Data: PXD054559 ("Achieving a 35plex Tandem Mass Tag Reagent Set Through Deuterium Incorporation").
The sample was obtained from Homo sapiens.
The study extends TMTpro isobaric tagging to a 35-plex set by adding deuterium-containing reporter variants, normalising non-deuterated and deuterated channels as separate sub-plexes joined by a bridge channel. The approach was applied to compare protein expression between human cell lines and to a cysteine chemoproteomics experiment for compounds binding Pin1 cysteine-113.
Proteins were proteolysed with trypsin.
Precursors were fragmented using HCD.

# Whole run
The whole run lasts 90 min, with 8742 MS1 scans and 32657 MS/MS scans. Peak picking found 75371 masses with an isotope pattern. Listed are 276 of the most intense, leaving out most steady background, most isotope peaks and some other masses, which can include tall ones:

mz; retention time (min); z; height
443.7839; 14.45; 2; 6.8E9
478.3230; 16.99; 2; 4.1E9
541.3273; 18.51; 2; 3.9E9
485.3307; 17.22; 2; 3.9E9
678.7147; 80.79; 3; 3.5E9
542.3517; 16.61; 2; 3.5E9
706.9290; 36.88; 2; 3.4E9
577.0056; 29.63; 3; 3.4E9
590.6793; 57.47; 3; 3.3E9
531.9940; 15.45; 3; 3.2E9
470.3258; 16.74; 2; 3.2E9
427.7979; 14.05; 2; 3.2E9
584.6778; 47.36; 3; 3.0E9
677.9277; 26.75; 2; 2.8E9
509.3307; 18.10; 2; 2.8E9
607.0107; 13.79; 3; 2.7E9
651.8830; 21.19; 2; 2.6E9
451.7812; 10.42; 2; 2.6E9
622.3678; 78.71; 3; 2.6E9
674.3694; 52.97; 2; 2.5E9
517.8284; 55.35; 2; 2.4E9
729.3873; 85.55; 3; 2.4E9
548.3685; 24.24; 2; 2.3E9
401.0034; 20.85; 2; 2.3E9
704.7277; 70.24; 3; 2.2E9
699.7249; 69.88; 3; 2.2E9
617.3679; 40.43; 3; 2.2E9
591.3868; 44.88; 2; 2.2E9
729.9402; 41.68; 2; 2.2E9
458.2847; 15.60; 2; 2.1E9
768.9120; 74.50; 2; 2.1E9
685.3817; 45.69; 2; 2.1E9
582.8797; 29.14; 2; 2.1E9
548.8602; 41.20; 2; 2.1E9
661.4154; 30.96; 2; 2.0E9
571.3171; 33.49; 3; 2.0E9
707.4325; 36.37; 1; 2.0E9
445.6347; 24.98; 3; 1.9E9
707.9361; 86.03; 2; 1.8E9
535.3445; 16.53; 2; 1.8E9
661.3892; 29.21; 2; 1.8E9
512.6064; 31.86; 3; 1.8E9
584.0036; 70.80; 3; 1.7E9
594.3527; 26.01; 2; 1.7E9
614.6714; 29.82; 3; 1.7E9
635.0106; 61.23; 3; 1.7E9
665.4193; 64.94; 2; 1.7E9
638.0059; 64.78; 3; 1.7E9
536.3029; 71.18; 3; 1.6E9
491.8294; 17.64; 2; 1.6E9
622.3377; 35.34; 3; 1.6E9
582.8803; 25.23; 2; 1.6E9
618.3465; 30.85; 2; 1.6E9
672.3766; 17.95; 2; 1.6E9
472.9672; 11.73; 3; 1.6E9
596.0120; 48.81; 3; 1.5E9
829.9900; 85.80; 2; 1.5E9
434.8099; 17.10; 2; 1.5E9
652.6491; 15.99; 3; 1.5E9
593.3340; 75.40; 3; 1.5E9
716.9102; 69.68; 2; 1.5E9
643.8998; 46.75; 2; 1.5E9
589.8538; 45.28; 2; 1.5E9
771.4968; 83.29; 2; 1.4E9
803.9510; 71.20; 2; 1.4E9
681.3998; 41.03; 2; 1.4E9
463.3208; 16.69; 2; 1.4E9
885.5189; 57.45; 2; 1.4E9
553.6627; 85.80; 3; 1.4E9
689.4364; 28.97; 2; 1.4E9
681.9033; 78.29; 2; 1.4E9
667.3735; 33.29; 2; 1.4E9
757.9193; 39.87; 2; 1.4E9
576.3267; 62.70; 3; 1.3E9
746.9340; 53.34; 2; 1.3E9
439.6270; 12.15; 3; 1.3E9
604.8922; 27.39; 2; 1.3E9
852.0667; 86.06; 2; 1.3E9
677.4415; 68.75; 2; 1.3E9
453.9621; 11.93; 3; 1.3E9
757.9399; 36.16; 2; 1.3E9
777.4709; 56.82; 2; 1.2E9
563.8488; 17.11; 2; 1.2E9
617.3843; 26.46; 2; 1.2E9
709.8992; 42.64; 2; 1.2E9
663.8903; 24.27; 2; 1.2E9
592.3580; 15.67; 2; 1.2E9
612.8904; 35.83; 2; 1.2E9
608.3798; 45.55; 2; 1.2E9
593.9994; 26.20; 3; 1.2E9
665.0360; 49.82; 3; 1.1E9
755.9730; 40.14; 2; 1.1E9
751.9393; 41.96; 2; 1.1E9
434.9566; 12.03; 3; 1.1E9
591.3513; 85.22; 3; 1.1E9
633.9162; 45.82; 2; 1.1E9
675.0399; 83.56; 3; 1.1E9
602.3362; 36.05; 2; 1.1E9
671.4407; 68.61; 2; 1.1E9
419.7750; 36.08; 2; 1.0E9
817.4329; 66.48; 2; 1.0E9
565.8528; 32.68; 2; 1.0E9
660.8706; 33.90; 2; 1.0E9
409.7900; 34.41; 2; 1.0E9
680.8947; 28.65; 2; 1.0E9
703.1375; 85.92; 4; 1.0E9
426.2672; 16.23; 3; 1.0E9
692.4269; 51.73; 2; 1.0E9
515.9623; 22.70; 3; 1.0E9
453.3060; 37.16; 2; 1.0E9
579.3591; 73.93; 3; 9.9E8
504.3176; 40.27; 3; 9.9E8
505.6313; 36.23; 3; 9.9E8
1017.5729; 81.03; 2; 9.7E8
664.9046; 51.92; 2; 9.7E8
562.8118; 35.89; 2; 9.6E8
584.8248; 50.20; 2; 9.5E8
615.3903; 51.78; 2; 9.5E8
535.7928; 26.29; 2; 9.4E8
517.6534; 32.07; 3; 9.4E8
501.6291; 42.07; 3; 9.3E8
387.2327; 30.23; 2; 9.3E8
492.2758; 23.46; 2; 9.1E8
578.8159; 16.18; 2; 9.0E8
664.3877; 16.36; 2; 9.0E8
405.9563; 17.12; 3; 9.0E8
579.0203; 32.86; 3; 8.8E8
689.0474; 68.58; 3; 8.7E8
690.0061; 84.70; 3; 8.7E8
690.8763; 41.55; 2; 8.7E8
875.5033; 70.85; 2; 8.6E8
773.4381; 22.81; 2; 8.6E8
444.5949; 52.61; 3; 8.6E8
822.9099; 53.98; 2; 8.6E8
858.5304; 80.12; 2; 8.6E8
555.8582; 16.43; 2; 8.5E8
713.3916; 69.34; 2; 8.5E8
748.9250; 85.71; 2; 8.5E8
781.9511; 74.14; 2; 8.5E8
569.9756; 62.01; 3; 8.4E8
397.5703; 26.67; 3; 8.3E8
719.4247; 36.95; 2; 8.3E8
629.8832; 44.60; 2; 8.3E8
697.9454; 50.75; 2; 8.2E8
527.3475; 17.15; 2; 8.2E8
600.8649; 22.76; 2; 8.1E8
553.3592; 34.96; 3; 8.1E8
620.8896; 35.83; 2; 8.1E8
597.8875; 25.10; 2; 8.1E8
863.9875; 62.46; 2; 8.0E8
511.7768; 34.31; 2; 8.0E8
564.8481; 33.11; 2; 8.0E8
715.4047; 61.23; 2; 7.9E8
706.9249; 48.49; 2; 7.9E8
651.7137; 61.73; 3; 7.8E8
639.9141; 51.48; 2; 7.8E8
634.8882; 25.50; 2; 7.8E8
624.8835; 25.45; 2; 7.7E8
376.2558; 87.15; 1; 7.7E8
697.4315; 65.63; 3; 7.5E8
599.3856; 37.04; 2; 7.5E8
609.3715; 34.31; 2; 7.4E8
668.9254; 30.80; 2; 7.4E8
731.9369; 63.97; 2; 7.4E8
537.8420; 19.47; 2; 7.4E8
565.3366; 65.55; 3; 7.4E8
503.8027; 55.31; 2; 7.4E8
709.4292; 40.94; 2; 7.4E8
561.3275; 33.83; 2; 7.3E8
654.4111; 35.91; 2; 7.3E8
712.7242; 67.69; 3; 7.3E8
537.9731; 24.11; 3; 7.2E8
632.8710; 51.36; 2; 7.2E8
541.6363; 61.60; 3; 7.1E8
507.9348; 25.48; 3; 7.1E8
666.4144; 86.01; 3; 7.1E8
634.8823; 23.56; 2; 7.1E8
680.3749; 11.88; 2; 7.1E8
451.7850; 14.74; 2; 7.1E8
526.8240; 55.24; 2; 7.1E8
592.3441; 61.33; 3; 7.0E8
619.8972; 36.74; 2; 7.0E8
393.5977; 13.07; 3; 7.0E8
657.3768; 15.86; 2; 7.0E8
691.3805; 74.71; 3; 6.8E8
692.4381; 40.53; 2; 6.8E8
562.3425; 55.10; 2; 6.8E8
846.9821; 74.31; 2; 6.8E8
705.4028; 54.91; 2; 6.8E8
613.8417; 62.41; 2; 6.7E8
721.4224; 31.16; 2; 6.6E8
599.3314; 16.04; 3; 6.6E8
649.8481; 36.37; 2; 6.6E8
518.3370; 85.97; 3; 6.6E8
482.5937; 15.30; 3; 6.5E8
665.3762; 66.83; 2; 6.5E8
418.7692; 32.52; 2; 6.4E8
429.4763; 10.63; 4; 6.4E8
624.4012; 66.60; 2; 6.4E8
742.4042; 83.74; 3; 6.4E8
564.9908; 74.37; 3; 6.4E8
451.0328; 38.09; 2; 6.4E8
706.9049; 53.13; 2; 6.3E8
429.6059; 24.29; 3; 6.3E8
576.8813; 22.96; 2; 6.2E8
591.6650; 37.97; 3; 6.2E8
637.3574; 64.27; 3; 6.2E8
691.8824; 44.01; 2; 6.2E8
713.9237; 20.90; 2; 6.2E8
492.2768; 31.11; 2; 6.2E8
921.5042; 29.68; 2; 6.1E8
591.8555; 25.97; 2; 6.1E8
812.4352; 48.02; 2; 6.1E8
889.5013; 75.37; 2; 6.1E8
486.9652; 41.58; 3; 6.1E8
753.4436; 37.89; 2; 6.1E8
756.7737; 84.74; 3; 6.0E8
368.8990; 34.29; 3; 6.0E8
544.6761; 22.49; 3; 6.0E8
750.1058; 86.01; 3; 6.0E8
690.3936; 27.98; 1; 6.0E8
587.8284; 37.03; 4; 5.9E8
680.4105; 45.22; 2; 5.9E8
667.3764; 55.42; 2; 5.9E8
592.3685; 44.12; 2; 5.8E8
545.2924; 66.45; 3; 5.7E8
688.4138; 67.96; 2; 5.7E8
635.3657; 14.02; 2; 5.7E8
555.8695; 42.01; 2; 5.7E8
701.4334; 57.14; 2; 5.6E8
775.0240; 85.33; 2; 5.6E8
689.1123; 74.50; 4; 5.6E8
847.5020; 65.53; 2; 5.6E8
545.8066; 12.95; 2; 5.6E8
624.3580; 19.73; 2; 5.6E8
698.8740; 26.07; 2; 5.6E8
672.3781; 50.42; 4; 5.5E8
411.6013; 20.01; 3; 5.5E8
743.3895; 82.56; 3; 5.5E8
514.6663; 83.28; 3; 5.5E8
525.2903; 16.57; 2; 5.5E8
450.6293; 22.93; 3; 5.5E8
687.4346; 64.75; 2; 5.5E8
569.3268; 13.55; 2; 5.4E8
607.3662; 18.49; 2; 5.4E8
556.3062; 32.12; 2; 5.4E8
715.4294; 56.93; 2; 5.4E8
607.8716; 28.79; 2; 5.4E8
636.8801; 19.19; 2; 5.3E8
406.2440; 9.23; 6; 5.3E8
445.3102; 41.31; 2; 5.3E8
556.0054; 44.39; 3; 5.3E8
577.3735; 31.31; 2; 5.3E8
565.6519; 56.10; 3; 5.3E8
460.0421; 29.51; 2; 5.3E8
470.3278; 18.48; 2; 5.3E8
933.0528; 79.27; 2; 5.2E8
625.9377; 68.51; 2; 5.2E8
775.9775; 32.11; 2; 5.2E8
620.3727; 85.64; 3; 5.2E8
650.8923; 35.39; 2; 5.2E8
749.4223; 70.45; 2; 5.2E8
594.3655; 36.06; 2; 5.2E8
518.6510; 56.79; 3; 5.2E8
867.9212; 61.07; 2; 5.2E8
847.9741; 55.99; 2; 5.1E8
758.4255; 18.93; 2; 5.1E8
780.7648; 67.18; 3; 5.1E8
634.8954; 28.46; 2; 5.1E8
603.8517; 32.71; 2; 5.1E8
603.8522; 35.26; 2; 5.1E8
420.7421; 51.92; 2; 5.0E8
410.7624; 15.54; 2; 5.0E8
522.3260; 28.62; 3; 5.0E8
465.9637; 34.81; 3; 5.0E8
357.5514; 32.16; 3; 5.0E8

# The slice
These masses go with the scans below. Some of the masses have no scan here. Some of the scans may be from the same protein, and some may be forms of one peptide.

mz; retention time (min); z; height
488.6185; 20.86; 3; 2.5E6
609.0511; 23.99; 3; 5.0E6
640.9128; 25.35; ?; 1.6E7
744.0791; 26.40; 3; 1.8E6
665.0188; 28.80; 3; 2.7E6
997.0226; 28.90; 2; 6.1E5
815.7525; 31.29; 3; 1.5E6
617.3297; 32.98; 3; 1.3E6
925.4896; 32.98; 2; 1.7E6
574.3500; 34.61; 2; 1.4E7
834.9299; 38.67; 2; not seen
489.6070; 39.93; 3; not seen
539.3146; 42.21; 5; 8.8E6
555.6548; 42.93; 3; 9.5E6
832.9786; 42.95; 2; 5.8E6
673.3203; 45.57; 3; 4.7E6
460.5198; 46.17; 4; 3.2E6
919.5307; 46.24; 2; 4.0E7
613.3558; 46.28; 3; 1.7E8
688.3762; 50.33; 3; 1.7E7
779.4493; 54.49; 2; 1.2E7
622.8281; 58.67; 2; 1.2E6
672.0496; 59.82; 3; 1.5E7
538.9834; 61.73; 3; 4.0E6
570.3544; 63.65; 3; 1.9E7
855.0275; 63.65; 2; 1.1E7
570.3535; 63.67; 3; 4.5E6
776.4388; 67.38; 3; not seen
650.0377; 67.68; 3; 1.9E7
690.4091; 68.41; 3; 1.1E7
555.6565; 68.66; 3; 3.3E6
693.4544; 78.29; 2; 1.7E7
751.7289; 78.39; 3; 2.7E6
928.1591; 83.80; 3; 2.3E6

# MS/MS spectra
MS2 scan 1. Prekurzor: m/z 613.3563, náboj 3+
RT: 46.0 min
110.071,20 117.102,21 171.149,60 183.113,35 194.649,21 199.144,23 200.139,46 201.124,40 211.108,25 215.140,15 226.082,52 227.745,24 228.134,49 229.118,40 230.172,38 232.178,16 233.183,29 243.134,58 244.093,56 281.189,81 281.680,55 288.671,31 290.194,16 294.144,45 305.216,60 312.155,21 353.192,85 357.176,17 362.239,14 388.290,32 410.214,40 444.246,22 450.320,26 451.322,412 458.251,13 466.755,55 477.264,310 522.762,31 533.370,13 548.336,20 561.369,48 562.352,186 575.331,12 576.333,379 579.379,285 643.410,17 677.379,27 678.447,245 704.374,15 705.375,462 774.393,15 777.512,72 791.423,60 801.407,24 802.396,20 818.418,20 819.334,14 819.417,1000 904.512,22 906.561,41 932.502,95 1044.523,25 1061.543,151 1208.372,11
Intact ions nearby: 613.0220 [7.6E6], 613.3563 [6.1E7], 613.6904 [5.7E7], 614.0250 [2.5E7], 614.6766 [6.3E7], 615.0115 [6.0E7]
Suggested sequence: (+304.21)-GDVENIEVVQK(+304.21) (secure)
From: Leucine-rich PPR motif-containing protein, mitochondrial (LRPPRC, P42704)
Marked peaks: 451.322 -> y1, 579.379 -> y2, 290.194 -> y2(2+), 678.447 -> y3, 777.512 -> y4, 906.561 -> y5, 362.239 -> b1, 477.264 -> b2, 576.333 -> b3, 705.375 -> b4, 819.417 -> b5, 932.502 -> b6, 1061.543 -> b7, 561.369 -> y2-H2O, 562.352 -> y2-NH3, 281.680 -> y2-NH3(2+), 801.407 -> b5-H2O, 802.396 -> b5-NH3, 1044.523 -> b7-NH3, 548.336 -> a3, 677.379 -> a4, 791.423 -> a5, 904.512 -> a6, 171.149 -> internal VV-CO, 199.144 -> internal VV, 200.139 -> internal NI-CO, 201.124 -> internal VE-CO, 211.108 -> internal VE-H2O, 215.140 -> internal IE-CO, 226.082 -> internal EN-H2O, 228.134 -> internal NI, 229.118 -> internal VE, 243.134 -> internal IE, 244.093 -> internal EN, 357.176 -> internal ENI, 305.216 -> tag ion

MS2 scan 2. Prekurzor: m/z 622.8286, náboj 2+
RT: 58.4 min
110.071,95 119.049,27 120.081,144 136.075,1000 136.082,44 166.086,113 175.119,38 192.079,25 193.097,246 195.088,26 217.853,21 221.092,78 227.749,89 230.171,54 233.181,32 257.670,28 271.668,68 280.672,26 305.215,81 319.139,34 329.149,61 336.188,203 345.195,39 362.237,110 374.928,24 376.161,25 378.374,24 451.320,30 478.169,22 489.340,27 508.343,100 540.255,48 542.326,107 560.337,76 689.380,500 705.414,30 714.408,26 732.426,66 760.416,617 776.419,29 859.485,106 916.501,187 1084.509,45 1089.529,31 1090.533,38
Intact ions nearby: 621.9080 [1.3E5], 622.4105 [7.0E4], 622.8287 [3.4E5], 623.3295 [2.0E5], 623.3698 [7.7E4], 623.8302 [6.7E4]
Suggested sequence: (+304.21)-GPTEAVGYF (secure)
From: Leucine-rich PPR motif-containing protein, mitochondrial (LRPPRC, P42704)
Marked peaks: 166.086 -> y1, 329.149 -> y2, 362.237 -> b1, 560.337 -> b3, 689.380 -> b4, 760.416 -> b5, 859.485 -> b6, 916.501 -> b7, 542.326 -> b3-H2O, 732.426 -> a5, 193.097 -> internal GY-CO, 221.092 -> internal GY, 120.081 -> immonium F, 136.075 -> immonium Y, 305.215 -> tag ion

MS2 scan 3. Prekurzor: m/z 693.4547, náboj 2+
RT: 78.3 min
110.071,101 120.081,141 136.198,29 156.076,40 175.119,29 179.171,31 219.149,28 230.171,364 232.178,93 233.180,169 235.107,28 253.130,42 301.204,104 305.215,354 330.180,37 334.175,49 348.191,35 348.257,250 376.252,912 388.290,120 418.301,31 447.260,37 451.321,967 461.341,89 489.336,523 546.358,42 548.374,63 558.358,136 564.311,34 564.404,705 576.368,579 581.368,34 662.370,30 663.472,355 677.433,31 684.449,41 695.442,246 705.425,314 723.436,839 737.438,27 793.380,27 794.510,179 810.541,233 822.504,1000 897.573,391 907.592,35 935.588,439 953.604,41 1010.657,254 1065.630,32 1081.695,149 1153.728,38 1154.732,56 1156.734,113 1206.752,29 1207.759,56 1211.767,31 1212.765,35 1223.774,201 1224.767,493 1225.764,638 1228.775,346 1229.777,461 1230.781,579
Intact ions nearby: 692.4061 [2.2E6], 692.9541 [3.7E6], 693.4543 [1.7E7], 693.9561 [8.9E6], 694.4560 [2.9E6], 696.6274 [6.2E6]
Suggested sequence: (+304.21)-ALSFVLK(+304.21) (probable)
From: Ras association domain-containing protein 1 (RASSF1, Q9NS23)
Marked peaks: 451.321 -> y1, 564.404 -> y2, 663.472 -> y3, 810.541 -> y4, 897.573 -> y5, 1010.657 -> y6, 376.252 -> b1, 489.336 -> b2, 576.368 -> b3, 723.436 -> b4, 822.504 -> b5, 935.588 -> b6, 558.358 -> b3-H2O, 705.425 -> b4-H2O, 348.257 -> a1, 461.341 -> a2, 548.374 -> a3, 695.442 -> a4, 794.510 -> a5, 907.592 -> a6, 684.449 -> p-H2O(2+), 235.107 -> internal SF, 330.180 -> internal LSF-H2O, 334.175 -> internal SFV, 348.191 -> internal LSF, 447.260 -> internal LSFV, 120.081 -> immonium F, 305.215 -> tag ion

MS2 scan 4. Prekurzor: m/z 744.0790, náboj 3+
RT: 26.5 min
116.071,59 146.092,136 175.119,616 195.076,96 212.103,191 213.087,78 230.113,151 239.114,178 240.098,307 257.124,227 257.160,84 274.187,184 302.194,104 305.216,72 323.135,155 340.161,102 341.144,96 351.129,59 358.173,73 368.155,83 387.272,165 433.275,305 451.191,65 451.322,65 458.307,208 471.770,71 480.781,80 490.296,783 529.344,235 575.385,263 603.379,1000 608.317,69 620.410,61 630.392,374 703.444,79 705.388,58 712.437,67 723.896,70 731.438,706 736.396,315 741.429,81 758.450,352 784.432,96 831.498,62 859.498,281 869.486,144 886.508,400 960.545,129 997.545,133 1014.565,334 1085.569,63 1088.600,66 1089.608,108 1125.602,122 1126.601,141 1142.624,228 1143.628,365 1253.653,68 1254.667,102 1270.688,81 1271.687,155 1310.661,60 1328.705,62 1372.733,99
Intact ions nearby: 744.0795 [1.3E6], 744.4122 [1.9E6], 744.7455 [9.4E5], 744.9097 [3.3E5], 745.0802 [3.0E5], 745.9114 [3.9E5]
Suggested sequence: (+304.21)-QGLQQTQQQQQTAALVR (secure)
From: Mediator of RNA polymerase II transcription subunit 12 (MED12, Q93074) (or a close relative)
Marked peaks: 175.119 -> y1, 274.187 -> y2, 387.272 -> y3, 458.307 -> y4, 529.344 -> y5, 630.392 -> y6, 758.450 -> y7, 886.508 -> y8, 1014.565 -> y9, 1142.624 -> y10, 1270.688 -> y11, 433.275 -> b1, 490.296 -> b2, 603.379 -> b3, 731.438 -> b4, 859.498 -> b5, 960.545 -> b6, 1088.600 -> b7, 257.160 -> y2-NH3, 741.429 -> y7-NH3, 869.486 -> y8-NH3, 997.545 -> y9-NH3, 1125.602 -> y10-NH3, 1253.653 -> y11-NH3, 575.385 -> a3, 703.444 -> a4, 831.498 -> a5, 212.103 -> internal QT-H2O, 230.113 -> internal QT, 257.124 -> internal QQ, 340.161 -> internal QQT-H2O, 358.173 -> internal QQT, 305.216 -> tag ion, 1126.601 -> y10-NH3 13C, 1254.667 -> y11-NH3 13C

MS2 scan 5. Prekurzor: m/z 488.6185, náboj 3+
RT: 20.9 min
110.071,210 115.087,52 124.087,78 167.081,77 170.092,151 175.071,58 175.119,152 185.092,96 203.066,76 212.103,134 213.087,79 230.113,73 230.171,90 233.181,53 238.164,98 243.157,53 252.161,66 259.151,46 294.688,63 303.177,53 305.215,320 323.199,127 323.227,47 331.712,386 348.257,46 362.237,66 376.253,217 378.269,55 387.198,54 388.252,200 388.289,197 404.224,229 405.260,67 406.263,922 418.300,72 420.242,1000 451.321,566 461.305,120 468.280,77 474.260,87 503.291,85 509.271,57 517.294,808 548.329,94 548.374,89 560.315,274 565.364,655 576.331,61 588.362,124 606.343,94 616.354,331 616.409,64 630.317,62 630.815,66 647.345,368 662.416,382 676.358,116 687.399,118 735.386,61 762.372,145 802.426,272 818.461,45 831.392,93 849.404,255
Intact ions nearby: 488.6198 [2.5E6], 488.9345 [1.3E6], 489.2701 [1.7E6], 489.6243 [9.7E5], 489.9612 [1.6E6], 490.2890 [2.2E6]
Suggested sequence: (+304.21)-DPVADPNK(+304.21) (secure)
From: Nicotinamide phosphoribosyltransferase (NAMPT, P43490)
Marked peaks: 451.321 -> y1, 565.364 -> y2, 662.416 -> y3, 331.712 -> y3(2+), 420.242 -> b1, 517.294 -> b2, 687.399 -> b4, 802.426 -> b5, 323.199 -> y3-NH3(2+), 185.092 -> internal DP-CO, 212.103 -> internal PN, 213.087 -> internal DP, 305.215 -> tag ion

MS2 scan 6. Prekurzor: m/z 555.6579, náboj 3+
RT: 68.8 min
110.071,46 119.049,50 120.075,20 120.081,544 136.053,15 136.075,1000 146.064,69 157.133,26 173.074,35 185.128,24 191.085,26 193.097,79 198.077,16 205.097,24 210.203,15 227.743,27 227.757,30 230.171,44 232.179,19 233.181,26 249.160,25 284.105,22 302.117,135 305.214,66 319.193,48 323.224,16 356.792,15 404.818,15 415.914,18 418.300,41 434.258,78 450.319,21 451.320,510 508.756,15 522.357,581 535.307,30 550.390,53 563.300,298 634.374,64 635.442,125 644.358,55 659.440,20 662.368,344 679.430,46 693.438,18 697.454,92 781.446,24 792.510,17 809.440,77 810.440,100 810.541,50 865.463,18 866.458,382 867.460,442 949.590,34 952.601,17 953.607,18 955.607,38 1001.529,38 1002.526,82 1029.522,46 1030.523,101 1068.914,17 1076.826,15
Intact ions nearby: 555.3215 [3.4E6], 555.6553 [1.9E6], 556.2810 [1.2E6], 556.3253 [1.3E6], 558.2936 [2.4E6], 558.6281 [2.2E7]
Suggested sequence: (+304.21)-EEVFGYLAK(+304.21) picked at isotope +1 (secure)
From: Mediator of RNA polymerase II transcription subunit 12 (MED12, Q93074)
Marked peaks: 451.320 -> y1, 522.357 -> y2, 635.442 -> y3, 434.258 -> b1, 563.300 -> b2, 662.368 -> b3, 809.440 -> b4, 866.458 -> b5, 1029.522 -> b6, 644.358 -> b3-H2O, 535.307 -> a2, 634.374 -> a3, 781.446 -> a4, 1001.529 -> a6, 157.133 -> internal LA-CO, 185.128 -> internal LA, 205.097 -> internal FG, 120.081 -> immonium F, 136.075 -> immonium Y, 305.214 -> tag ion, 810.440 -> b4 13C, 867.460 -> b5 13C, 1002.526 -> a6 13C, 1030.523 -> b6 13C

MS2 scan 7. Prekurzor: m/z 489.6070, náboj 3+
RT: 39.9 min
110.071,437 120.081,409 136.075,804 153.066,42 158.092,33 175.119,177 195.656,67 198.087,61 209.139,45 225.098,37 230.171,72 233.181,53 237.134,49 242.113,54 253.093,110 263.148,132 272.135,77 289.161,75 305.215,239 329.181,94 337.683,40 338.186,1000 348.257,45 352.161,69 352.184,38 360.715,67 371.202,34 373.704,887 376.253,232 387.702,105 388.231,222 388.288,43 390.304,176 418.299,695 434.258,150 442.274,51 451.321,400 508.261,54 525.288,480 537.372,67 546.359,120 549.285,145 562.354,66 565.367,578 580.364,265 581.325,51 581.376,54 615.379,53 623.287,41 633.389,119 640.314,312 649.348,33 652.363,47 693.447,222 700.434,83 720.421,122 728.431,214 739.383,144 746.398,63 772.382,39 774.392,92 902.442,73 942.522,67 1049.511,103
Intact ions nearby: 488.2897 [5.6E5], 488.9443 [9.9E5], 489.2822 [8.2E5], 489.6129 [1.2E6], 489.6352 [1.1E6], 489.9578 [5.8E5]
Suggested sequence: (+304.21)-IFYVDHVNR (secure)
From: E3 ubiquitin-protein ligase HECW2 (HECW2, Q9P2P5)
Marked peaks: 175.119 -> y1, 289.161 -> y2, 388.231 -> y3, 525.288 -> y4, 263.148 -> y4(2+), 640.314 -> y5, 739.383 -> y6, 902.442 -> y7, 1049.511 -> y8, 418.299 -> b1, 565.367 -> b2, 728.431 -> b3, 942.522 -> b5, 158.092 -> y1-NH3, 272.135 -> y2-NH3, 371.202 -> y3-NH3, 508.261 -> y4-NH3, 623.287 -> y5-NH3, 390.304 -> a1, 537.372 -> a2, 700.434 -> a3, 209.139 -> internal HV-CO, 225.098 -> internal DH-CO, 237.134 -> internal HV, 253.093 -> internal DH, 352.161 -> internal VDH, 110.071 -> immonium H, 120.081 -> immonium F, 136.075 -> immonium Y, 305.215 -> tag ion

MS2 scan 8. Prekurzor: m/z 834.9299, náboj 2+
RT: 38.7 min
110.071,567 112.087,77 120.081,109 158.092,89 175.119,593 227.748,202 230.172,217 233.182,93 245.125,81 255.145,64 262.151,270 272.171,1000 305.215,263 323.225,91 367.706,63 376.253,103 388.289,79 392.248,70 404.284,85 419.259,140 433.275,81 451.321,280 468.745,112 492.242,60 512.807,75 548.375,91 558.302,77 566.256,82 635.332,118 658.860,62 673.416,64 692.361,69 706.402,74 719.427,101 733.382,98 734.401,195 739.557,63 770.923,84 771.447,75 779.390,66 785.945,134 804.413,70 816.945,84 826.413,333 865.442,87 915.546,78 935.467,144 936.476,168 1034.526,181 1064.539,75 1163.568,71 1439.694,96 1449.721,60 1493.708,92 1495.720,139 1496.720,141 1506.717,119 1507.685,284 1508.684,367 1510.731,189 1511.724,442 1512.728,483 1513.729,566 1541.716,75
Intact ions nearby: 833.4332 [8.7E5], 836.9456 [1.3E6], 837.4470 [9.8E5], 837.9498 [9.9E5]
Suggested sequence: (+304.21)-NSEVMAQLTESR (secure)
From: Coiled-coil domain-containing protein 18 (CCDC18, Q5T9S5)
Marked peaks: 175.119 -> y1, 262.151 -> y2, 492.242 -> y4, 733.382 -> y6, 804.413 -> y7, 935.467 -> y8, 1034.526 -> y9, 1163.568 -> y10, 419.259 -> b1, 635.332 -> b3, 734.401 -> b4, 865.442 -> b5, 936.476 -> b6, 1064.539 -> b7, 158.092 -> y1-NH3, 245.125 -> y2-NH3, 706.402 -> a4, 826.413 -> p-NH3(2+), 112.087 -> immonium R-NH3, 305.215 -> tag ion

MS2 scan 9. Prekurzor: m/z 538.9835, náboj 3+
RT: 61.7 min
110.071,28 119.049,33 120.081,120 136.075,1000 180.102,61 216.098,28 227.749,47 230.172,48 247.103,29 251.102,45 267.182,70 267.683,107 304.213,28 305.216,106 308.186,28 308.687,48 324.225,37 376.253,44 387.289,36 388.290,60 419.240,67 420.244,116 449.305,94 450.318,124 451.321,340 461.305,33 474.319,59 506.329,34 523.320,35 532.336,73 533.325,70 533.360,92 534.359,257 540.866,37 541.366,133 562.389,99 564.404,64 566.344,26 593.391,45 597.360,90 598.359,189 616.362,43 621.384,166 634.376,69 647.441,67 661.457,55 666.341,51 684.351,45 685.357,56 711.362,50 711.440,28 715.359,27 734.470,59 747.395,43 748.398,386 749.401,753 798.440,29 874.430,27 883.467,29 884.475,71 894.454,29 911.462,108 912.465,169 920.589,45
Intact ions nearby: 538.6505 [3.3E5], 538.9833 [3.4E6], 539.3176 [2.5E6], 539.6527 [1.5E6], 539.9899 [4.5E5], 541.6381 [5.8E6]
Suggested sequence: no peptide assigned

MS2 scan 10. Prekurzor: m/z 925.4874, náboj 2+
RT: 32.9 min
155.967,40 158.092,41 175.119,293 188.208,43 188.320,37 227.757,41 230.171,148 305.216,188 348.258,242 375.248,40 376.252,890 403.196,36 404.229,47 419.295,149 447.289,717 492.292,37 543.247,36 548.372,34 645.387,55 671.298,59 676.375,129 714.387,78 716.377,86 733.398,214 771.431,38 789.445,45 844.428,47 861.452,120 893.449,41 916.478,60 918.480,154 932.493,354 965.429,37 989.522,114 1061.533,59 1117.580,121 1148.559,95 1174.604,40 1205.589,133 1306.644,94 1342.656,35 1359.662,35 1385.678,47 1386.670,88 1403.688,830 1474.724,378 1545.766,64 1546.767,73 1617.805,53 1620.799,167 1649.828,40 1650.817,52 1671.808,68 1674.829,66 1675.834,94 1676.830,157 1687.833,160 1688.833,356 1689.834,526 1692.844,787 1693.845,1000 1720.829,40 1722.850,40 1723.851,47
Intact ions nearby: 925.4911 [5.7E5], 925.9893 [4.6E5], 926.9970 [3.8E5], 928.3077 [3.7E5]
Suggested sequence: (+304.21)-AAPTGSEAQGPSAFVR (secure)
From: Inositol-trisphosphate 3-kinase B (ITPKB, P27987)
Marked peaks: 175.119 -> y1, 492.292 -> y4, 676.375 -> y6, 733.398 -> y7, 861.452 -> y8, 932.493 -> y9, 1061.533 -> y10, 1148.559 -> y11, 1205.589 -> y12, 1306.644 -> y13, 1403.688 -> y14, 1474.724 -> y15, 376.252 -> b1, 447.289 -> b2, 645.387 -> b4, 789.445 -> b6, 918.480 -> b7, 989.522 -> b8, 1117.580 -> b9, 1174.604 -> b10, 1675.834 -> b15, 158.092 -> y1-NH3, 404.229 -> y3-NH3, 716.377 -> y7-NH3, 844.428 -> y8-NH3, 1385.678 -> y14-H2O, 1386.670 -> y14-NH3, 771.431 -> b6-H2O, 348.258 -> a1, 419.295 -> a2, 916.478 -> p-H2O(2+), 403.196 -> internal PSAF, 305.216 -> tag ion, 1676.830 -> b15 13C

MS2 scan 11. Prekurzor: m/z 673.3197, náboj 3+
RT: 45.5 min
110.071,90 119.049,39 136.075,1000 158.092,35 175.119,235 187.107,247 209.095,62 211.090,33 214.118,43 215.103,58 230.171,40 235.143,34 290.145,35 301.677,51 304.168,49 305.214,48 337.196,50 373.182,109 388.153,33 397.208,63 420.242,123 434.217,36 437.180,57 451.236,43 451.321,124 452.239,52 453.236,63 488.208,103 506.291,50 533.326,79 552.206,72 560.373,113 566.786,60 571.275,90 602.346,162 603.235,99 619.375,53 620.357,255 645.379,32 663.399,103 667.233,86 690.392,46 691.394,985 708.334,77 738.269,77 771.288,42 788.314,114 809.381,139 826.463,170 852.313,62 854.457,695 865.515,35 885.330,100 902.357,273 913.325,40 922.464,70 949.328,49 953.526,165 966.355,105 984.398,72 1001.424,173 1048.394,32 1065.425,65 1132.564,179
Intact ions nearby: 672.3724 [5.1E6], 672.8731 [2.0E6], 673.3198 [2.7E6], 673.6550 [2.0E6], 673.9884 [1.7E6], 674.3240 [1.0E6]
Suggested sequence: (+304.21)-DLSAYVVNNADDM(+15.99)DR (secure)
From: Kinesin-like protein KIF3A (KIF3A, Q9Y496)
Marked peaks: 175.119 -> y1, 290.145 -> y2, 437.180 -> y3, 552.206 -> y4, 667.233 -> y5, 738.269 -> y6, 852.313 -> y7, 966.355 -> y8, 1065.425 -> y9, 420.242 -> b1, 533.326 -> b2, 620.357 -> b3, 691.394 -> b4, 854.457 -> b5, 953.526 -> b6, 158.092 -> y1-NH3, 373.182 -> y3-CH4SO, 488.208 -> y4-CH4SO, 603.235 -> y5-CH4SO, 788.314 -> y7-CH4SO, 902.357 -> y8-CH4SO, 949.328 -> y8-NH3, 1001.424 -> y9-CH4SO, 1048.394 -> y9-NH3, 602.346 -> b3-H2O, 663.399 -> a4, 826.463 -> a5, 214.118 -> internal VN, 136.075 -> immonium Y, 305.214 -> tag ion

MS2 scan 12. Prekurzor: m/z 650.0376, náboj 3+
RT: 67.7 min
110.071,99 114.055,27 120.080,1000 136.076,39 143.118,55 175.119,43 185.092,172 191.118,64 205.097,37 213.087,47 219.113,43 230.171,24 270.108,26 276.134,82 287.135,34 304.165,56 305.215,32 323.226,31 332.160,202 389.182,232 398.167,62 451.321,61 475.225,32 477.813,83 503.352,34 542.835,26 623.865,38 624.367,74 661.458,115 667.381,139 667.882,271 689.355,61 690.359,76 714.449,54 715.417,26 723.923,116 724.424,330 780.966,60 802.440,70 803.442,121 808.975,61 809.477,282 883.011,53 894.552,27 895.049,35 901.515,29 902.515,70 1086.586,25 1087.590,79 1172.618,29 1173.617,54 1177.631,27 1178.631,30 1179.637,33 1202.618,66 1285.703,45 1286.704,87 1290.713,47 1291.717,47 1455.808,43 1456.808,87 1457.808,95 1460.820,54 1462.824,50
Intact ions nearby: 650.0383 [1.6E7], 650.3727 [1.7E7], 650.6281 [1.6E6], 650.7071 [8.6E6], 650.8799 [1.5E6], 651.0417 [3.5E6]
Suggested sequence: (+42.01)-AAFGILSYEHRPLK(+304.21) (secure)
From: Mediator of RNA polymerase II transcription subunit 12 (MED12, Q93074)
Marked peaks: 451.321 -> y1, 661.458 -> y3, 477.813 -> y5(2+), 623.865 -> y7(2+), 667.381 -> y8(2+), 723.923 -> y9(2+), 808.975 -> y11(2+), 114.055 -> b1, 185.092 -> b2, 332.160 -> b3, 389.182 -> b4, 304.165 -> a3, 191.118 -> internal AF-CO, 205.097 -> internal FG, 219.113 -> internal AF, 276.134 -> internal AFG, 110.071 -> immonium H, 120.080 -> immonium F, 136.076 -> immonium Y, 305.215 -> tag ion

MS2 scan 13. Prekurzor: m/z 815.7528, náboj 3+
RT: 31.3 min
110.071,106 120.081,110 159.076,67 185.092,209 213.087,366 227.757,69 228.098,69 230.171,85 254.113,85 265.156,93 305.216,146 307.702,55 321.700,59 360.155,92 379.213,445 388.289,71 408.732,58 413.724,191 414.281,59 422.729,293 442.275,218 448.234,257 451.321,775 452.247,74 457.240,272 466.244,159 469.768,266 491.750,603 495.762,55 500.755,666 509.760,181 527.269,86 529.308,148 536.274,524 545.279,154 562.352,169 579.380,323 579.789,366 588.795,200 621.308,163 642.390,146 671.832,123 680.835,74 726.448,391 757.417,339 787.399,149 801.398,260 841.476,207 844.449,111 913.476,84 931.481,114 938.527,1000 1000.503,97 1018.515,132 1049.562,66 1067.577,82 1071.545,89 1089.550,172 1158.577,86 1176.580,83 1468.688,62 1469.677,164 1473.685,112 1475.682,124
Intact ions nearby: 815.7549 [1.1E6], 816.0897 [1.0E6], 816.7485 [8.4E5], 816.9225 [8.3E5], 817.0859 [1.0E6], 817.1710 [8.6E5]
Suggested sequence: (+304.21)-HSLN(+0.98)SSSASTTEPDFQK(+304.21) (secure)
From: Leucine-rich PPR motif-containing protein, mitochondrial (LRPPRC, P42704)
Marked peaks: 451.321 -> y1, 579.380 -> y2, 726.448 -> y3, 841.476 -> y4, 938.527 -> y5, 469.768 -> y5(2+), 1067.577 -> y6, 801.398 -> y12(2+), 442.275 -> b1, 529.308 -> b2, 265.156 -> b2(2+), 642.390 -> b3, 321.700 -> b3(2+), 757.417 -> b4, 379.213 -> b4(2+), 844.449 -> b5, 422.729 -> b5(2+), 931.481 -> b6, 466.244 -> b6(2+), 1018.515 -> b7, 509.760 -> b7(2+), 1089.550 -> b8, 545.279 -> b8(2+), 1176.580 -> b9, 588.795 -> b9(2+), 562.352 -> y2-NH3, 1049.562 -> y6-H2O, 413.724 -> b5-H2O(2+), 913.476 -> b6-H2O, 457.240 -> b6-H2O(2+), 1000.503 -> b7-H2O, 500.755 -> b7-H2O(2+), 1071.545 -> b8-H2O, 536.274 -> b8-H2O(2+), 1158.577 -> b9-H2O, 579.789 -> b9-H2O(2+), 680.835 -> b11-H2O(2+), 414.281 -> a1, 159.076 -> internal SA, 185.092 -> internal PD-CO, 213.087 -> internal PD, 360.155 -> internal PDF, 110.071 -> immonium H, 120.081 -> immonium F, 305.216 -> tag ion

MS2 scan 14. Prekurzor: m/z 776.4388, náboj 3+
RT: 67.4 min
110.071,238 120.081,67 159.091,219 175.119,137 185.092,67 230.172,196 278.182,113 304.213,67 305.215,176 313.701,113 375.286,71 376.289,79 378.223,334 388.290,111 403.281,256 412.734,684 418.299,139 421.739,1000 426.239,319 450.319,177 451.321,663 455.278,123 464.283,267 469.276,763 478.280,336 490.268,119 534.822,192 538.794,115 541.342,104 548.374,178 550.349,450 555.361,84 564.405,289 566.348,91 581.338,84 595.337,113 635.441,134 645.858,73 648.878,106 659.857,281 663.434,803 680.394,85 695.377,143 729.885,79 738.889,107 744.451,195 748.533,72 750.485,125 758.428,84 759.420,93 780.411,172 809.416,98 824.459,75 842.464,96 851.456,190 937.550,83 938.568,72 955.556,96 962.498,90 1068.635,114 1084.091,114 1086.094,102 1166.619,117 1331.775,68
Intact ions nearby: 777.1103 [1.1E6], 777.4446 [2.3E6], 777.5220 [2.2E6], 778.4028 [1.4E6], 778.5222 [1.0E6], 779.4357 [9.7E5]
Suggested sequence: (+304.21)-QRFDQPLEASTWLK(+304.21) (secure)
From: Small ribosomal subunit protein mS29 (DAP3, P51398)
Marked peaks: 451.321 -> y1, 564.405 -> y2, 750.485 -> y3, 938.568 -> y5, 426.239 -> b4(2+), 490.268 -> b5(2+), 538.794 -> b6(2+), 595.337 -> b7(2+), 659.857 -> b8(2+), 695.377 -> b9(2+), 738.889 -> b10(2+), 962.498 -> b5-NH3, 729.885 -> b10-H2O(2+), 780.411 -> b11-H2O(2+), 120.081 -> immonium F, 159.091 -> immonium W, 305.215 -> tag ion

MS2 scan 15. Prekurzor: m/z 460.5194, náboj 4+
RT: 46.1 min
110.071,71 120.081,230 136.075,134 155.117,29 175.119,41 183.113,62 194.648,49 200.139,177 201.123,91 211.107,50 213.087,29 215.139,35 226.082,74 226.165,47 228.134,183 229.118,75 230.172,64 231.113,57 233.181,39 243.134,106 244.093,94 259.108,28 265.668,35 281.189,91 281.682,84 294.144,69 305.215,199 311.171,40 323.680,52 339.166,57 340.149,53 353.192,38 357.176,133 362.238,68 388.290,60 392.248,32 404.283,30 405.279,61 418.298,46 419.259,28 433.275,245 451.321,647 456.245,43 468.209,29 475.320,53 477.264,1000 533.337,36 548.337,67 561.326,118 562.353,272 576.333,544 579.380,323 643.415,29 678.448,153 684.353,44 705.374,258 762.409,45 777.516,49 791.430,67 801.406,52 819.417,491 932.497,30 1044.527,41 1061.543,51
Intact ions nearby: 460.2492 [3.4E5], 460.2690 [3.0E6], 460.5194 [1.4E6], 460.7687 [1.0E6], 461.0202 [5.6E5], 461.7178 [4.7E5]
Suggested sequence: (+304.21)-GDVENIEVVQK(+304.21) picked at isotope +1 (secure)
From: Leucine-rich PPR motif-containing protein, mitochondrial (LRPPRC, P42704)
Marked peaks: 451.321 -> y1, 226.165 -> y1(2+), 579.380 -> y2, 678.448 -> y3, 777.516 -> y4, 362.238 -> b1, 477.264 -> b2, 576.333 -> b3, 705.374 -> b4, 819.417 -> b5, 932.497 -> b6, 1061.543 -> b7, 562.353 -> y2-NH3, 281.682 -> y2-NH3(2+), 801.406 -> b5-H2O, 1044.527 -> b7-NH3, 548.337 -> a3, 200.139 -> internal NI-CO, 201.123 -> internal VE-CO, 211.107 -> internal VE-H2O, 215.139 -> internal IE-CO, 226.082 -> internal EN-H2O, 228.134 -> internal NI, 229.118 -> internal VE, 243.134 -> internal IE, 244.093 -> internal EN, 339.166 -> internal ENI-H2O, 357.176 -> internal ENI, 456.245 -> internal VENI, 305.215 -> tag ion

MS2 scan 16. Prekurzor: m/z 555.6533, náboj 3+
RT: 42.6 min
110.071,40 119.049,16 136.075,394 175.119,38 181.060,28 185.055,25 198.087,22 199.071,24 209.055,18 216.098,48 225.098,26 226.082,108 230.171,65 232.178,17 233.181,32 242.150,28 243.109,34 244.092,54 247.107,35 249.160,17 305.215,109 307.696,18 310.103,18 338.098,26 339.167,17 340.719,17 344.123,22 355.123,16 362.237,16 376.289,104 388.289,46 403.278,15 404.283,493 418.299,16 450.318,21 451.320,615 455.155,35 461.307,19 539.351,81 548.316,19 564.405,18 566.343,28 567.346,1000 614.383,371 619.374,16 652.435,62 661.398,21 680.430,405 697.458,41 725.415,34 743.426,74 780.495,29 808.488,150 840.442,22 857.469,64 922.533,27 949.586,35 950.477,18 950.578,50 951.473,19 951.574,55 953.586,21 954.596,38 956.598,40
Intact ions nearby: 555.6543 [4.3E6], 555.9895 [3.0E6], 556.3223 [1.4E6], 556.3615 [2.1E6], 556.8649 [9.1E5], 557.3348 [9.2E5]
Suggested sequence: (+304.21)-VYLQNEYK(+304.21) (secure)
From: Leucine-rich PPR motif-containing protein, mitochondrial (LRPPRC, P42704)
Marked peaks: 451.320 -> y1, 614.383 -> y2, 307.696 -> y2(2+), 743.426 -> y3, 857.469 -> y4, 404.283 -> b1, 567.346 -> b2, 680.430 -> b3, 808.488 -> b4, 922.533 -> b5, 725.415 -> y3-H2O, 840.442 -> y4-NH3, 376.289 -> a1, 539.351 -> a2, 652.435 -> a3, 780.495 -> a4, 216.098 -> internal NE-CO, 226.082 -> internal NE-H2O, 242.150 -> internal LQ, 243.109 -> internal QN, 244.092 -> internal NE, 136.075 -> immonium Y, 305.215 -> tag ion

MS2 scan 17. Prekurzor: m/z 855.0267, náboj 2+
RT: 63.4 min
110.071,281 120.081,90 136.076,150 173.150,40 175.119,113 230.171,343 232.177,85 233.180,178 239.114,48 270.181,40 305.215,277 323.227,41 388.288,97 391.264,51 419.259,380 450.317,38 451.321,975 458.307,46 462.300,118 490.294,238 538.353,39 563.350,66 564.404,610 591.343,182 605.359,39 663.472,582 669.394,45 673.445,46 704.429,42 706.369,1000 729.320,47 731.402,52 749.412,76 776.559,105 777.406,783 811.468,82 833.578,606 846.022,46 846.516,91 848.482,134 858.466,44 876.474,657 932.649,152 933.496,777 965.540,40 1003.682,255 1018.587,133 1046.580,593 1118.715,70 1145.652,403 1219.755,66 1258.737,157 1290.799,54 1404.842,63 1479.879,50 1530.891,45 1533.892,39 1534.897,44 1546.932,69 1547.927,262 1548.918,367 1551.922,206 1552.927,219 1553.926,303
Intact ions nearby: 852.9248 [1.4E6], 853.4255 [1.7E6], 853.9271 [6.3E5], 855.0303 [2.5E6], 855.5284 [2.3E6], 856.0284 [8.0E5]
Suggested sequence: (+304.21)-NATDAVGIVLK(+304.21) (secure)
From: Small ribosomal subunit protein mS29 (DAP3, P51398)
Marked peaks: 451.321 -> y1, 564.404 -> y2, 663.472 -> y3, 776.559 -> y4, 833.578 -> y5, 932.649 -> y6, 1003.682 -> y7, 1118.715 -> y8, 1219.755 -> y9, 1290.799 -> y10, 419.259 -> b1, 490.294 -> b2, 591.343 -> b3, 706.369 -> b4, 777.406 -> b5, 876.474 -> b6, 933.496 -> b7, 1046.580 -> b8, 1145.652 -> b9, 1258.737 -> b10, 858.466 -> b6-H2O, 391.264 -> a1, 462.300 -> a2, 563.350 -> a3, 749.412 -> a5, 848.482 -> a6, 1018.587 -> a8, 846.022 -> p-H2O(2+), 846.516 -> p-NH3(2+), 270.181 -> internal VGI, 305.215 -> tag ion

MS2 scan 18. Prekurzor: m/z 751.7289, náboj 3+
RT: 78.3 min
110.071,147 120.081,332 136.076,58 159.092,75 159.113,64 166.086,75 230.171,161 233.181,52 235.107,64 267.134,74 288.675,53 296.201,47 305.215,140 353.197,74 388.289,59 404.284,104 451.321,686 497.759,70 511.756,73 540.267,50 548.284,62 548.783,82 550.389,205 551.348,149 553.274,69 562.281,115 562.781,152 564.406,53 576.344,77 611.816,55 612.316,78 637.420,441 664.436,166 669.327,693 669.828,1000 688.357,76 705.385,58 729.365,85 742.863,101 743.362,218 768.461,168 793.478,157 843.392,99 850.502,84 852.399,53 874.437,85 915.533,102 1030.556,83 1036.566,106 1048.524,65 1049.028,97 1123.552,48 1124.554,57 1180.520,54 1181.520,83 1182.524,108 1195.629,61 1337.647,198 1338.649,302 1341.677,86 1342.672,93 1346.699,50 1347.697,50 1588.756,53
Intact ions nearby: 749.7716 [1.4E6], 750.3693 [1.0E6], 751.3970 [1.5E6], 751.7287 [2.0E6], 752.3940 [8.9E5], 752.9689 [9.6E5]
Suggested sequence: (+304.21)-RDEWMTVDFMSVK(+304.21) picked at isotope +1 (secure)
From: CWF19-like protein 2 (CWF19L2, Q2TBE0)
Marked peaks: 451.321 -> y1, 550.389 -> y2, 637.420 -> y3, 768.461 -> y4, 915.533 -> y5, 1030.556 -> y6, 576.344 -> b2, 288.675 -> b2(2+), 705.385 -> b3, 353.197 -> b3(2+), 511.756 -> b5(2+), 1123.552 -> b6, 562.281 -> b6(2+), 611.816 -> b7(2+), 1337.647 -> b8, 669.327 -> b8(2+), 742.863 -> b9(2+), 688.357 -> b3-NH3, 874.437 -> b4-NH3, 553.274 -> b6-H2O(2+), 843.392 -> b11-NH3(2+), 120.081 -> immonium F, 159.092 -> immonium W, 305.215 -> tag ion, 562.781 -> b6(2+) 13C, 612.316 -> b7(2+) 13C, 669.828 -> b8(2+) 13C, 743.362 -> b9(2+) 13C, 1124.554 -> b6 13C, 1338.649 -> b8 13C

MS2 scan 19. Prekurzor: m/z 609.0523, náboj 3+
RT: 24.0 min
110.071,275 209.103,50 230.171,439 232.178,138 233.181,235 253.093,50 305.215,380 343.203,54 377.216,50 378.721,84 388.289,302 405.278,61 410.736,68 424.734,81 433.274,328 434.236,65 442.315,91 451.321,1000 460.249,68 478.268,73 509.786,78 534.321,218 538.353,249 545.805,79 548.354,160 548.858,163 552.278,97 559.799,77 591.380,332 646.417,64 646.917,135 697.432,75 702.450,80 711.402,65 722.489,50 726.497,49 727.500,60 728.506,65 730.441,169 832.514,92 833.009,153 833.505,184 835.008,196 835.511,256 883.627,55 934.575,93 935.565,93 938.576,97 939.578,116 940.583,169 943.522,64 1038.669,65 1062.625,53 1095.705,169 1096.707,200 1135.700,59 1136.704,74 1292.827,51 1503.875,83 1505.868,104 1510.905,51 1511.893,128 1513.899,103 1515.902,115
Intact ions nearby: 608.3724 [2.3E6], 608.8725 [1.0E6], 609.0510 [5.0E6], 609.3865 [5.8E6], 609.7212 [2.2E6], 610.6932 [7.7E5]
Suggested sequence: (+304.21)-QTPVPDK(+304.21)K(+304.21) (secure)
From: Kinesin-like protein KIF3A (KIF3A, Q9Y496)
Marked peaks: 451.321 -> y1, 883.627 -> y2, 442.315 -> y2(2+), 1095.705 -> y4, 548.354 -> y4(2+), 646.417 -> y6(2+), 433.274 -> b1, 534.321 -> b2, 730.441 -> b4, 405.278 -> a1, 702.450 -> a4, 305.215 -> tag ion, 548.858 -> y4(2+) 13C, 1096.707 -> y4 13C

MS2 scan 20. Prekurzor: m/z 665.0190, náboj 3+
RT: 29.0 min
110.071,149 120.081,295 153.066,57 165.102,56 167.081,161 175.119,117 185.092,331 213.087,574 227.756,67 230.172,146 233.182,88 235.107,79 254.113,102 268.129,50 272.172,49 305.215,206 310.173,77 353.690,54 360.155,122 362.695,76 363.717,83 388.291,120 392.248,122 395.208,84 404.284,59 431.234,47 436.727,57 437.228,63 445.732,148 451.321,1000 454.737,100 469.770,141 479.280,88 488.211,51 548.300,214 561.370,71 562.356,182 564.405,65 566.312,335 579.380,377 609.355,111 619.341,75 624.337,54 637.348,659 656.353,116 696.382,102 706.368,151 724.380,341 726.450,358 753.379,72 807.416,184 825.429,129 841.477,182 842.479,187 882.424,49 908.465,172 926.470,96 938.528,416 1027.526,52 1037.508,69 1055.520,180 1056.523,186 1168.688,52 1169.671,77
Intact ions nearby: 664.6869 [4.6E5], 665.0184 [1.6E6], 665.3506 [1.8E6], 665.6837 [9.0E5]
Compared with scan 13, this peptide measures about 452.20 Da lighter. The peaks in common include scan 13's y1, y2, y3, y4, y5 and y5(2+). Moved by the same mass: scan 13's b5 to 392.248 (b1 here), b6 to 479.280 (b2 here), b7 to 566.312 (b3 here), b8 to 637.348 (b4 here), b9 to 724.380 (b5 here).
Suggested sequence: (+304.21)-SSSASTTEPDFQK(+304.21) (secure)
From: Leucine-rich PPR motif-containing protein, mitochondrial (LRPPRC, P42704)
Marked peaks: 451.321 -> y1, 579.380 -> y2, 726.450 -> y3, 841.477 -> y4, 938.528 -> y5, 469.770 -> y5(2+), 392.248 -> b1, 479.280 -> b2, 566.312 -> b3, 637.348 -> b4, 724.380 -> b5, 825.429 -> b6, 926.470 -> b7, 1055.520 -> b8, 561.370 -> y2-H2O, 562.356 -> y2-NH3, 548.300 -> b3-H2O, 619.341 -> b4-H2O, 706.368 -> b5-H2O, 807.416 -> b6-H2O, 908.465 -> b7-H2O, 1037.508 -> b8-H2O, 609.355 -> a4, 696.382 -> a5, 1027.526 -> a8, 185.092 -> internal PD-CO, 213.087 -> internal PD, 360.155 -> internal PDF, 120.081 -> immonium F, 305.215 -> tag ion, 842.479 -> y4 13C, 1056.523 -> b8 13C

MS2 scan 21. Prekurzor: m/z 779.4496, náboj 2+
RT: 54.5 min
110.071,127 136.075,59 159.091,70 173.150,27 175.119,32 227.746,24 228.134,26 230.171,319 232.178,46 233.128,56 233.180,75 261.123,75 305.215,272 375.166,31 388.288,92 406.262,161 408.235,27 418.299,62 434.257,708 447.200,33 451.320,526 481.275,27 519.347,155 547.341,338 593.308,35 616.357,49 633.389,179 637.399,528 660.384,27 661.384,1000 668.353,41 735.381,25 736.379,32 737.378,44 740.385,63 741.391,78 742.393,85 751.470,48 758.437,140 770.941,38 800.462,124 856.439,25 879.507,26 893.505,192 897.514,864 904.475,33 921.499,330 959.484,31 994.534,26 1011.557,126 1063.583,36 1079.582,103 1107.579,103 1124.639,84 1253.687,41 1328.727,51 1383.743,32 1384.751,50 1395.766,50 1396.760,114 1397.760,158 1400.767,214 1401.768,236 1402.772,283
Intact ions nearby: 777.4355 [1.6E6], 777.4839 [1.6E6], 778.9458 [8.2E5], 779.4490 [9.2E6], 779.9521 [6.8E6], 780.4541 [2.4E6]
Suggested sequence: (+304.21)-ELNPYWK(+304.21) (secure)
From: CWF19-like protein 2 (CWF19L2, Q2TBE0)
Marked peaks: 451.320 -> y1, 637.399 -> y2, 800.462 -> y3, 897.514 -> y4, 1011.557 -> y5, 1124.639 -> y6, 434.257 -> b1, 547.341 -> b2, 661.384 -> b3, 758.437 -> b4, 921.499 -> b5, 1107.579 -> b6, 879.507 -> y4-H2O, 994.534 -> y5-NH3, 904.475 -> b5-NH3, 406.262 -> a1, 519.347 -> a2, 633.389 -> a3, 893.505 -> a5, 1079.582 -> a6, 770.941 -> p-NH3(2+), 228.134 -> internal LN, 233.128 -> internal PY-CO, 261.123 -> internal PY, 375.166 -> internal NPY, 447.200 -> internal PYW, 136.075 -> immonium Y, 159.091 -> immonium W, 305.215 -> tag ion

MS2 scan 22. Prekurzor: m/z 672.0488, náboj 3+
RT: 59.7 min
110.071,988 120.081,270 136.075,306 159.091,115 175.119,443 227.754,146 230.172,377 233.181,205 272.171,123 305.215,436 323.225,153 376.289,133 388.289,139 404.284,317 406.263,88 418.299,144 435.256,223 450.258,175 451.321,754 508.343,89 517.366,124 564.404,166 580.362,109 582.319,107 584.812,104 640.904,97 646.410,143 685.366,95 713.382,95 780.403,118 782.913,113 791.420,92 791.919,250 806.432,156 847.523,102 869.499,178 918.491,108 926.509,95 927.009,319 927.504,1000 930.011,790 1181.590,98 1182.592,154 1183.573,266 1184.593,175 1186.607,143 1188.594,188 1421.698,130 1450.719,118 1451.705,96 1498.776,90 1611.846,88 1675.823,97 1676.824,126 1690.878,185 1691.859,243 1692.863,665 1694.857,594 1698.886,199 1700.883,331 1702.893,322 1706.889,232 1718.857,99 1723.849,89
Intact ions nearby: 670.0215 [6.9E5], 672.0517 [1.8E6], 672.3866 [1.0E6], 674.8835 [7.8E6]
Suggested sequence: (+304.21)-VIEEQLEPAVEK(+304.21) plus a sodium ion in place of a proton (+21.982 Da), site not determined (uncertain)
From: Leucine-rich PPR motif-containing protein, mitochondrial (LRPPRC, P42704), if the peptide is right
Marked peaks: 451.321 -> y1, 580.362 -> y2, 847.523 -> y5, 404.284 -> b1, 517.366 -> b2, 646.410 -> b3, 376.289 -> a1, 305.215 -> tag ion

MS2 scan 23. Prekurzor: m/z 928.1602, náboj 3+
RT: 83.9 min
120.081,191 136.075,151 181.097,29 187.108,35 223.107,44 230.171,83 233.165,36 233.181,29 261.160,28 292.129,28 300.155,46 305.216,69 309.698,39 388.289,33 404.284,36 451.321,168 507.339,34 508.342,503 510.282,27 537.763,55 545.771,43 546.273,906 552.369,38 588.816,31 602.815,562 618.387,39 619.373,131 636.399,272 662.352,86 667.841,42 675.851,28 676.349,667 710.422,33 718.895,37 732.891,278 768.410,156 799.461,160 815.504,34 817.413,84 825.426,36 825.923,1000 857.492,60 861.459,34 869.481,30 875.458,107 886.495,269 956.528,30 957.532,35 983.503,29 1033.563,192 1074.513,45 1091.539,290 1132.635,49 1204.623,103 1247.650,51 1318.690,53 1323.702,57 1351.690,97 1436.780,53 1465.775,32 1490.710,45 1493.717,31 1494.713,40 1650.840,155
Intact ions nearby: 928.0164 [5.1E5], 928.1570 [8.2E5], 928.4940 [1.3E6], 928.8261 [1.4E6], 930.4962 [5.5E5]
Suggested sequence: (+304.21)-RGETNNDLFLADVFSYQGK(+304.21) (secure)
From: Intraflagellar transport protein 122 homolog (IFT122, Q9HBG6)
Marked peaks: 451.321 -> y1, 508.342 -> y2, 636.399 -> y3, 799.461 -> y4, 886.495 -> y5, 1033.563 -> y6, 1132.635 -> y7, 1247.650 -> y8, 1318.690 -> y9, 1091.539 -> b7, 546.273 -> b7(2+), 1204.623 -> b8, 602.815 -> b8(2+), 1351.690 -> b9, 676.349 -> b9(2+), 732.891 -> b10(2+), 768.410 -> b11(2+), 1650.840 -> b12, 825.923 -> b12(2+), 875.458 -> b13(2+), 618.387 -> y3-H2O, 1074.513 -> b7-NH3, 537.763 -> b7-NH3(2+), 667.841 -> b9-NH3(2+), 817.413 -> b12-NH3(2+), 983.503 -> b15-H2O(2+), 1323.702 -> a9, 233.165 -> internal LF-CO, 261.160 -> internal LF, 292.129 -> internal YQ, 300.155 -> internal LAD, 120.081 -> immonium F, 136.075 -> immonium Y, 305.216 -> tag ion

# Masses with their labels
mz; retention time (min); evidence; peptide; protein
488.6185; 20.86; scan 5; (+304.21)-DPVADPNK(+304.21); NAMPT
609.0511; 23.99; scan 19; (+304.21)-QTPVPDK(+304.21)K(+304.21); KIF3A
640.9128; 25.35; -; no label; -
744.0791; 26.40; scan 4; (+304.21)-QGLQQTQQQQQTAALVR; MED12 (or a close relative)
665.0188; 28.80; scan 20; (+304.21)-SSSASTTEPDFQK(+304.21); LRPPRC
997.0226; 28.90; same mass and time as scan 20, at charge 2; (+304.21)-SSSASTTEPDFQK(+304.21); LRPPRC
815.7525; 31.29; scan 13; (+304.21)-HSLN(+0.98)SSSASTTEPDFQK(+304.21); LRPPRC
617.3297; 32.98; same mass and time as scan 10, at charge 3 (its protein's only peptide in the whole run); (+304.21)-AAPTGSEAQGPSAFVR; ITPKB (rests on one peptide)
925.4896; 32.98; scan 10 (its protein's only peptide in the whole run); (+304.21)-AAPTGSEAQGPSAFVR; ITPKB (rests on one peptide)
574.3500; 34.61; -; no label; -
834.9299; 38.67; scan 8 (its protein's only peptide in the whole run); (+304.21)-NSEVMAQLTESR; CCDC18 (rests on one peptide)
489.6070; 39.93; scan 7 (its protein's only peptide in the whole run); (+304.21)-IFYVDHVNR; HECW2 (rests on one peptide)
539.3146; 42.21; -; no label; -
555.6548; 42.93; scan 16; (+304.21)-VYLQNEYK(+304.21); LRPPRC
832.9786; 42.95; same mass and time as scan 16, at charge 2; (+304.21)-VYLQNEYK(+304.21); LRPPRC
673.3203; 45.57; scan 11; (+304.21)-DLSAYVVNNADDM(+15.99)DR; KIF3A
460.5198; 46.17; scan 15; (+304.21)-GDVENIEVVQK(+304.21) picked at isotope +1; LRPPRC
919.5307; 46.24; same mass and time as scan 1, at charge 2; (+304.21)-GDVENIEVVQK(+304.21); LRPPRC
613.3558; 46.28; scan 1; (+304.21)-GDVENIEVVQK(+304.21); LRPPRC
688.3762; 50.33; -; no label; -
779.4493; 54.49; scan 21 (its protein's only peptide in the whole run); (+304.21)-ELNPYWK(+304.21); CWF19L2 (rests on one peptide)
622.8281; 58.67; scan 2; (+304.21)-GPTEAVGYF; LRPPRC
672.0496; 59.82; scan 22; (+304.21)-VIEEQLEPAVEK(+304.21) plus a sodium ion in place of a proton (+21.982 Da), site not determined (only a guess); LRPPRC, if the peptide is right
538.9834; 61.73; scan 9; no label; -
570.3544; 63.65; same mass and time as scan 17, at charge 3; (+304.21)-NATDAVGIVLK(+304.21); DAP3
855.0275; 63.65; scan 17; (+304.21)-NATDAVGIVLK(+304.21); DAP3
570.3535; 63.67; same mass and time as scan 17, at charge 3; (+304.21)-NATDAVGIVLK(+304.21); DAP3
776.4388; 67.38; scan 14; (+304.21)-QRFDQPLEASTWLK(+304.21); DAP3
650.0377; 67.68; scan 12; (+42.01)-AAFGILSYEHRPLK(+304.21); MED12
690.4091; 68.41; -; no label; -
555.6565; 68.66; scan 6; (+304.21)-EEVFGYLAK(+304.21) picked at isotope +1; MED12
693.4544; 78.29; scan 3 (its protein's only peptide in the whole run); (+304.21)-ALSFVLK(+304.21); RASSF1 (rests on one peptide)
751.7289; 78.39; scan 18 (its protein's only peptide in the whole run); (+304.21)-RDEWMTVDFMSVK(+304.21) picked at isotope +1; CWF19L2 (rests on one peptide)
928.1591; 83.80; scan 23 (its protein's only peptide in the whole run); (+304.21)-RGETNNDLFLADVFSYQGK(+304.21); IFT122 (rests on one peptide)

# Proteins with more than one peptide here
- Scans 1, 2, 13, 15, 16 and 20: 5 peptides of Leucine-rich PPR motif-containing protein, mitochondrial (LRPPRC, P42704). These scans cover residues 171-178, 576-584, 1021-1037 and 1153-1163 of its 1394 residues. Scan 22 may belong here too.
- Scans 4, 6 and 12: 3 peptides of Mediator of RNA polymerase II transcription subunit 12 (MED12, Q93074). These scans cover residues 2-15, 140-148 and 2140-2156 of its 2177 residues. 1 of the peptides could also come from a close relative.
- Scans 11 and 19: 2 peptides of Kinesin-like protein KIF3A (KIF3A, Q9Y496). These scans cover residues 183-197 and 632-639 of its 699 residues.
- Scans 14 and 17: 2 peptides of Small ribosomal subunit protein mS29 (DAP3, P51398). These scans cover residues 176-189 and 235-245 of its 398 residues.
- Scans 18 and 21: 2 peptides of CWF19-like protein 2 (CWF19L2, Q2TBE0). These scans cover residues 151-163 and 197-203 of its 894 residues.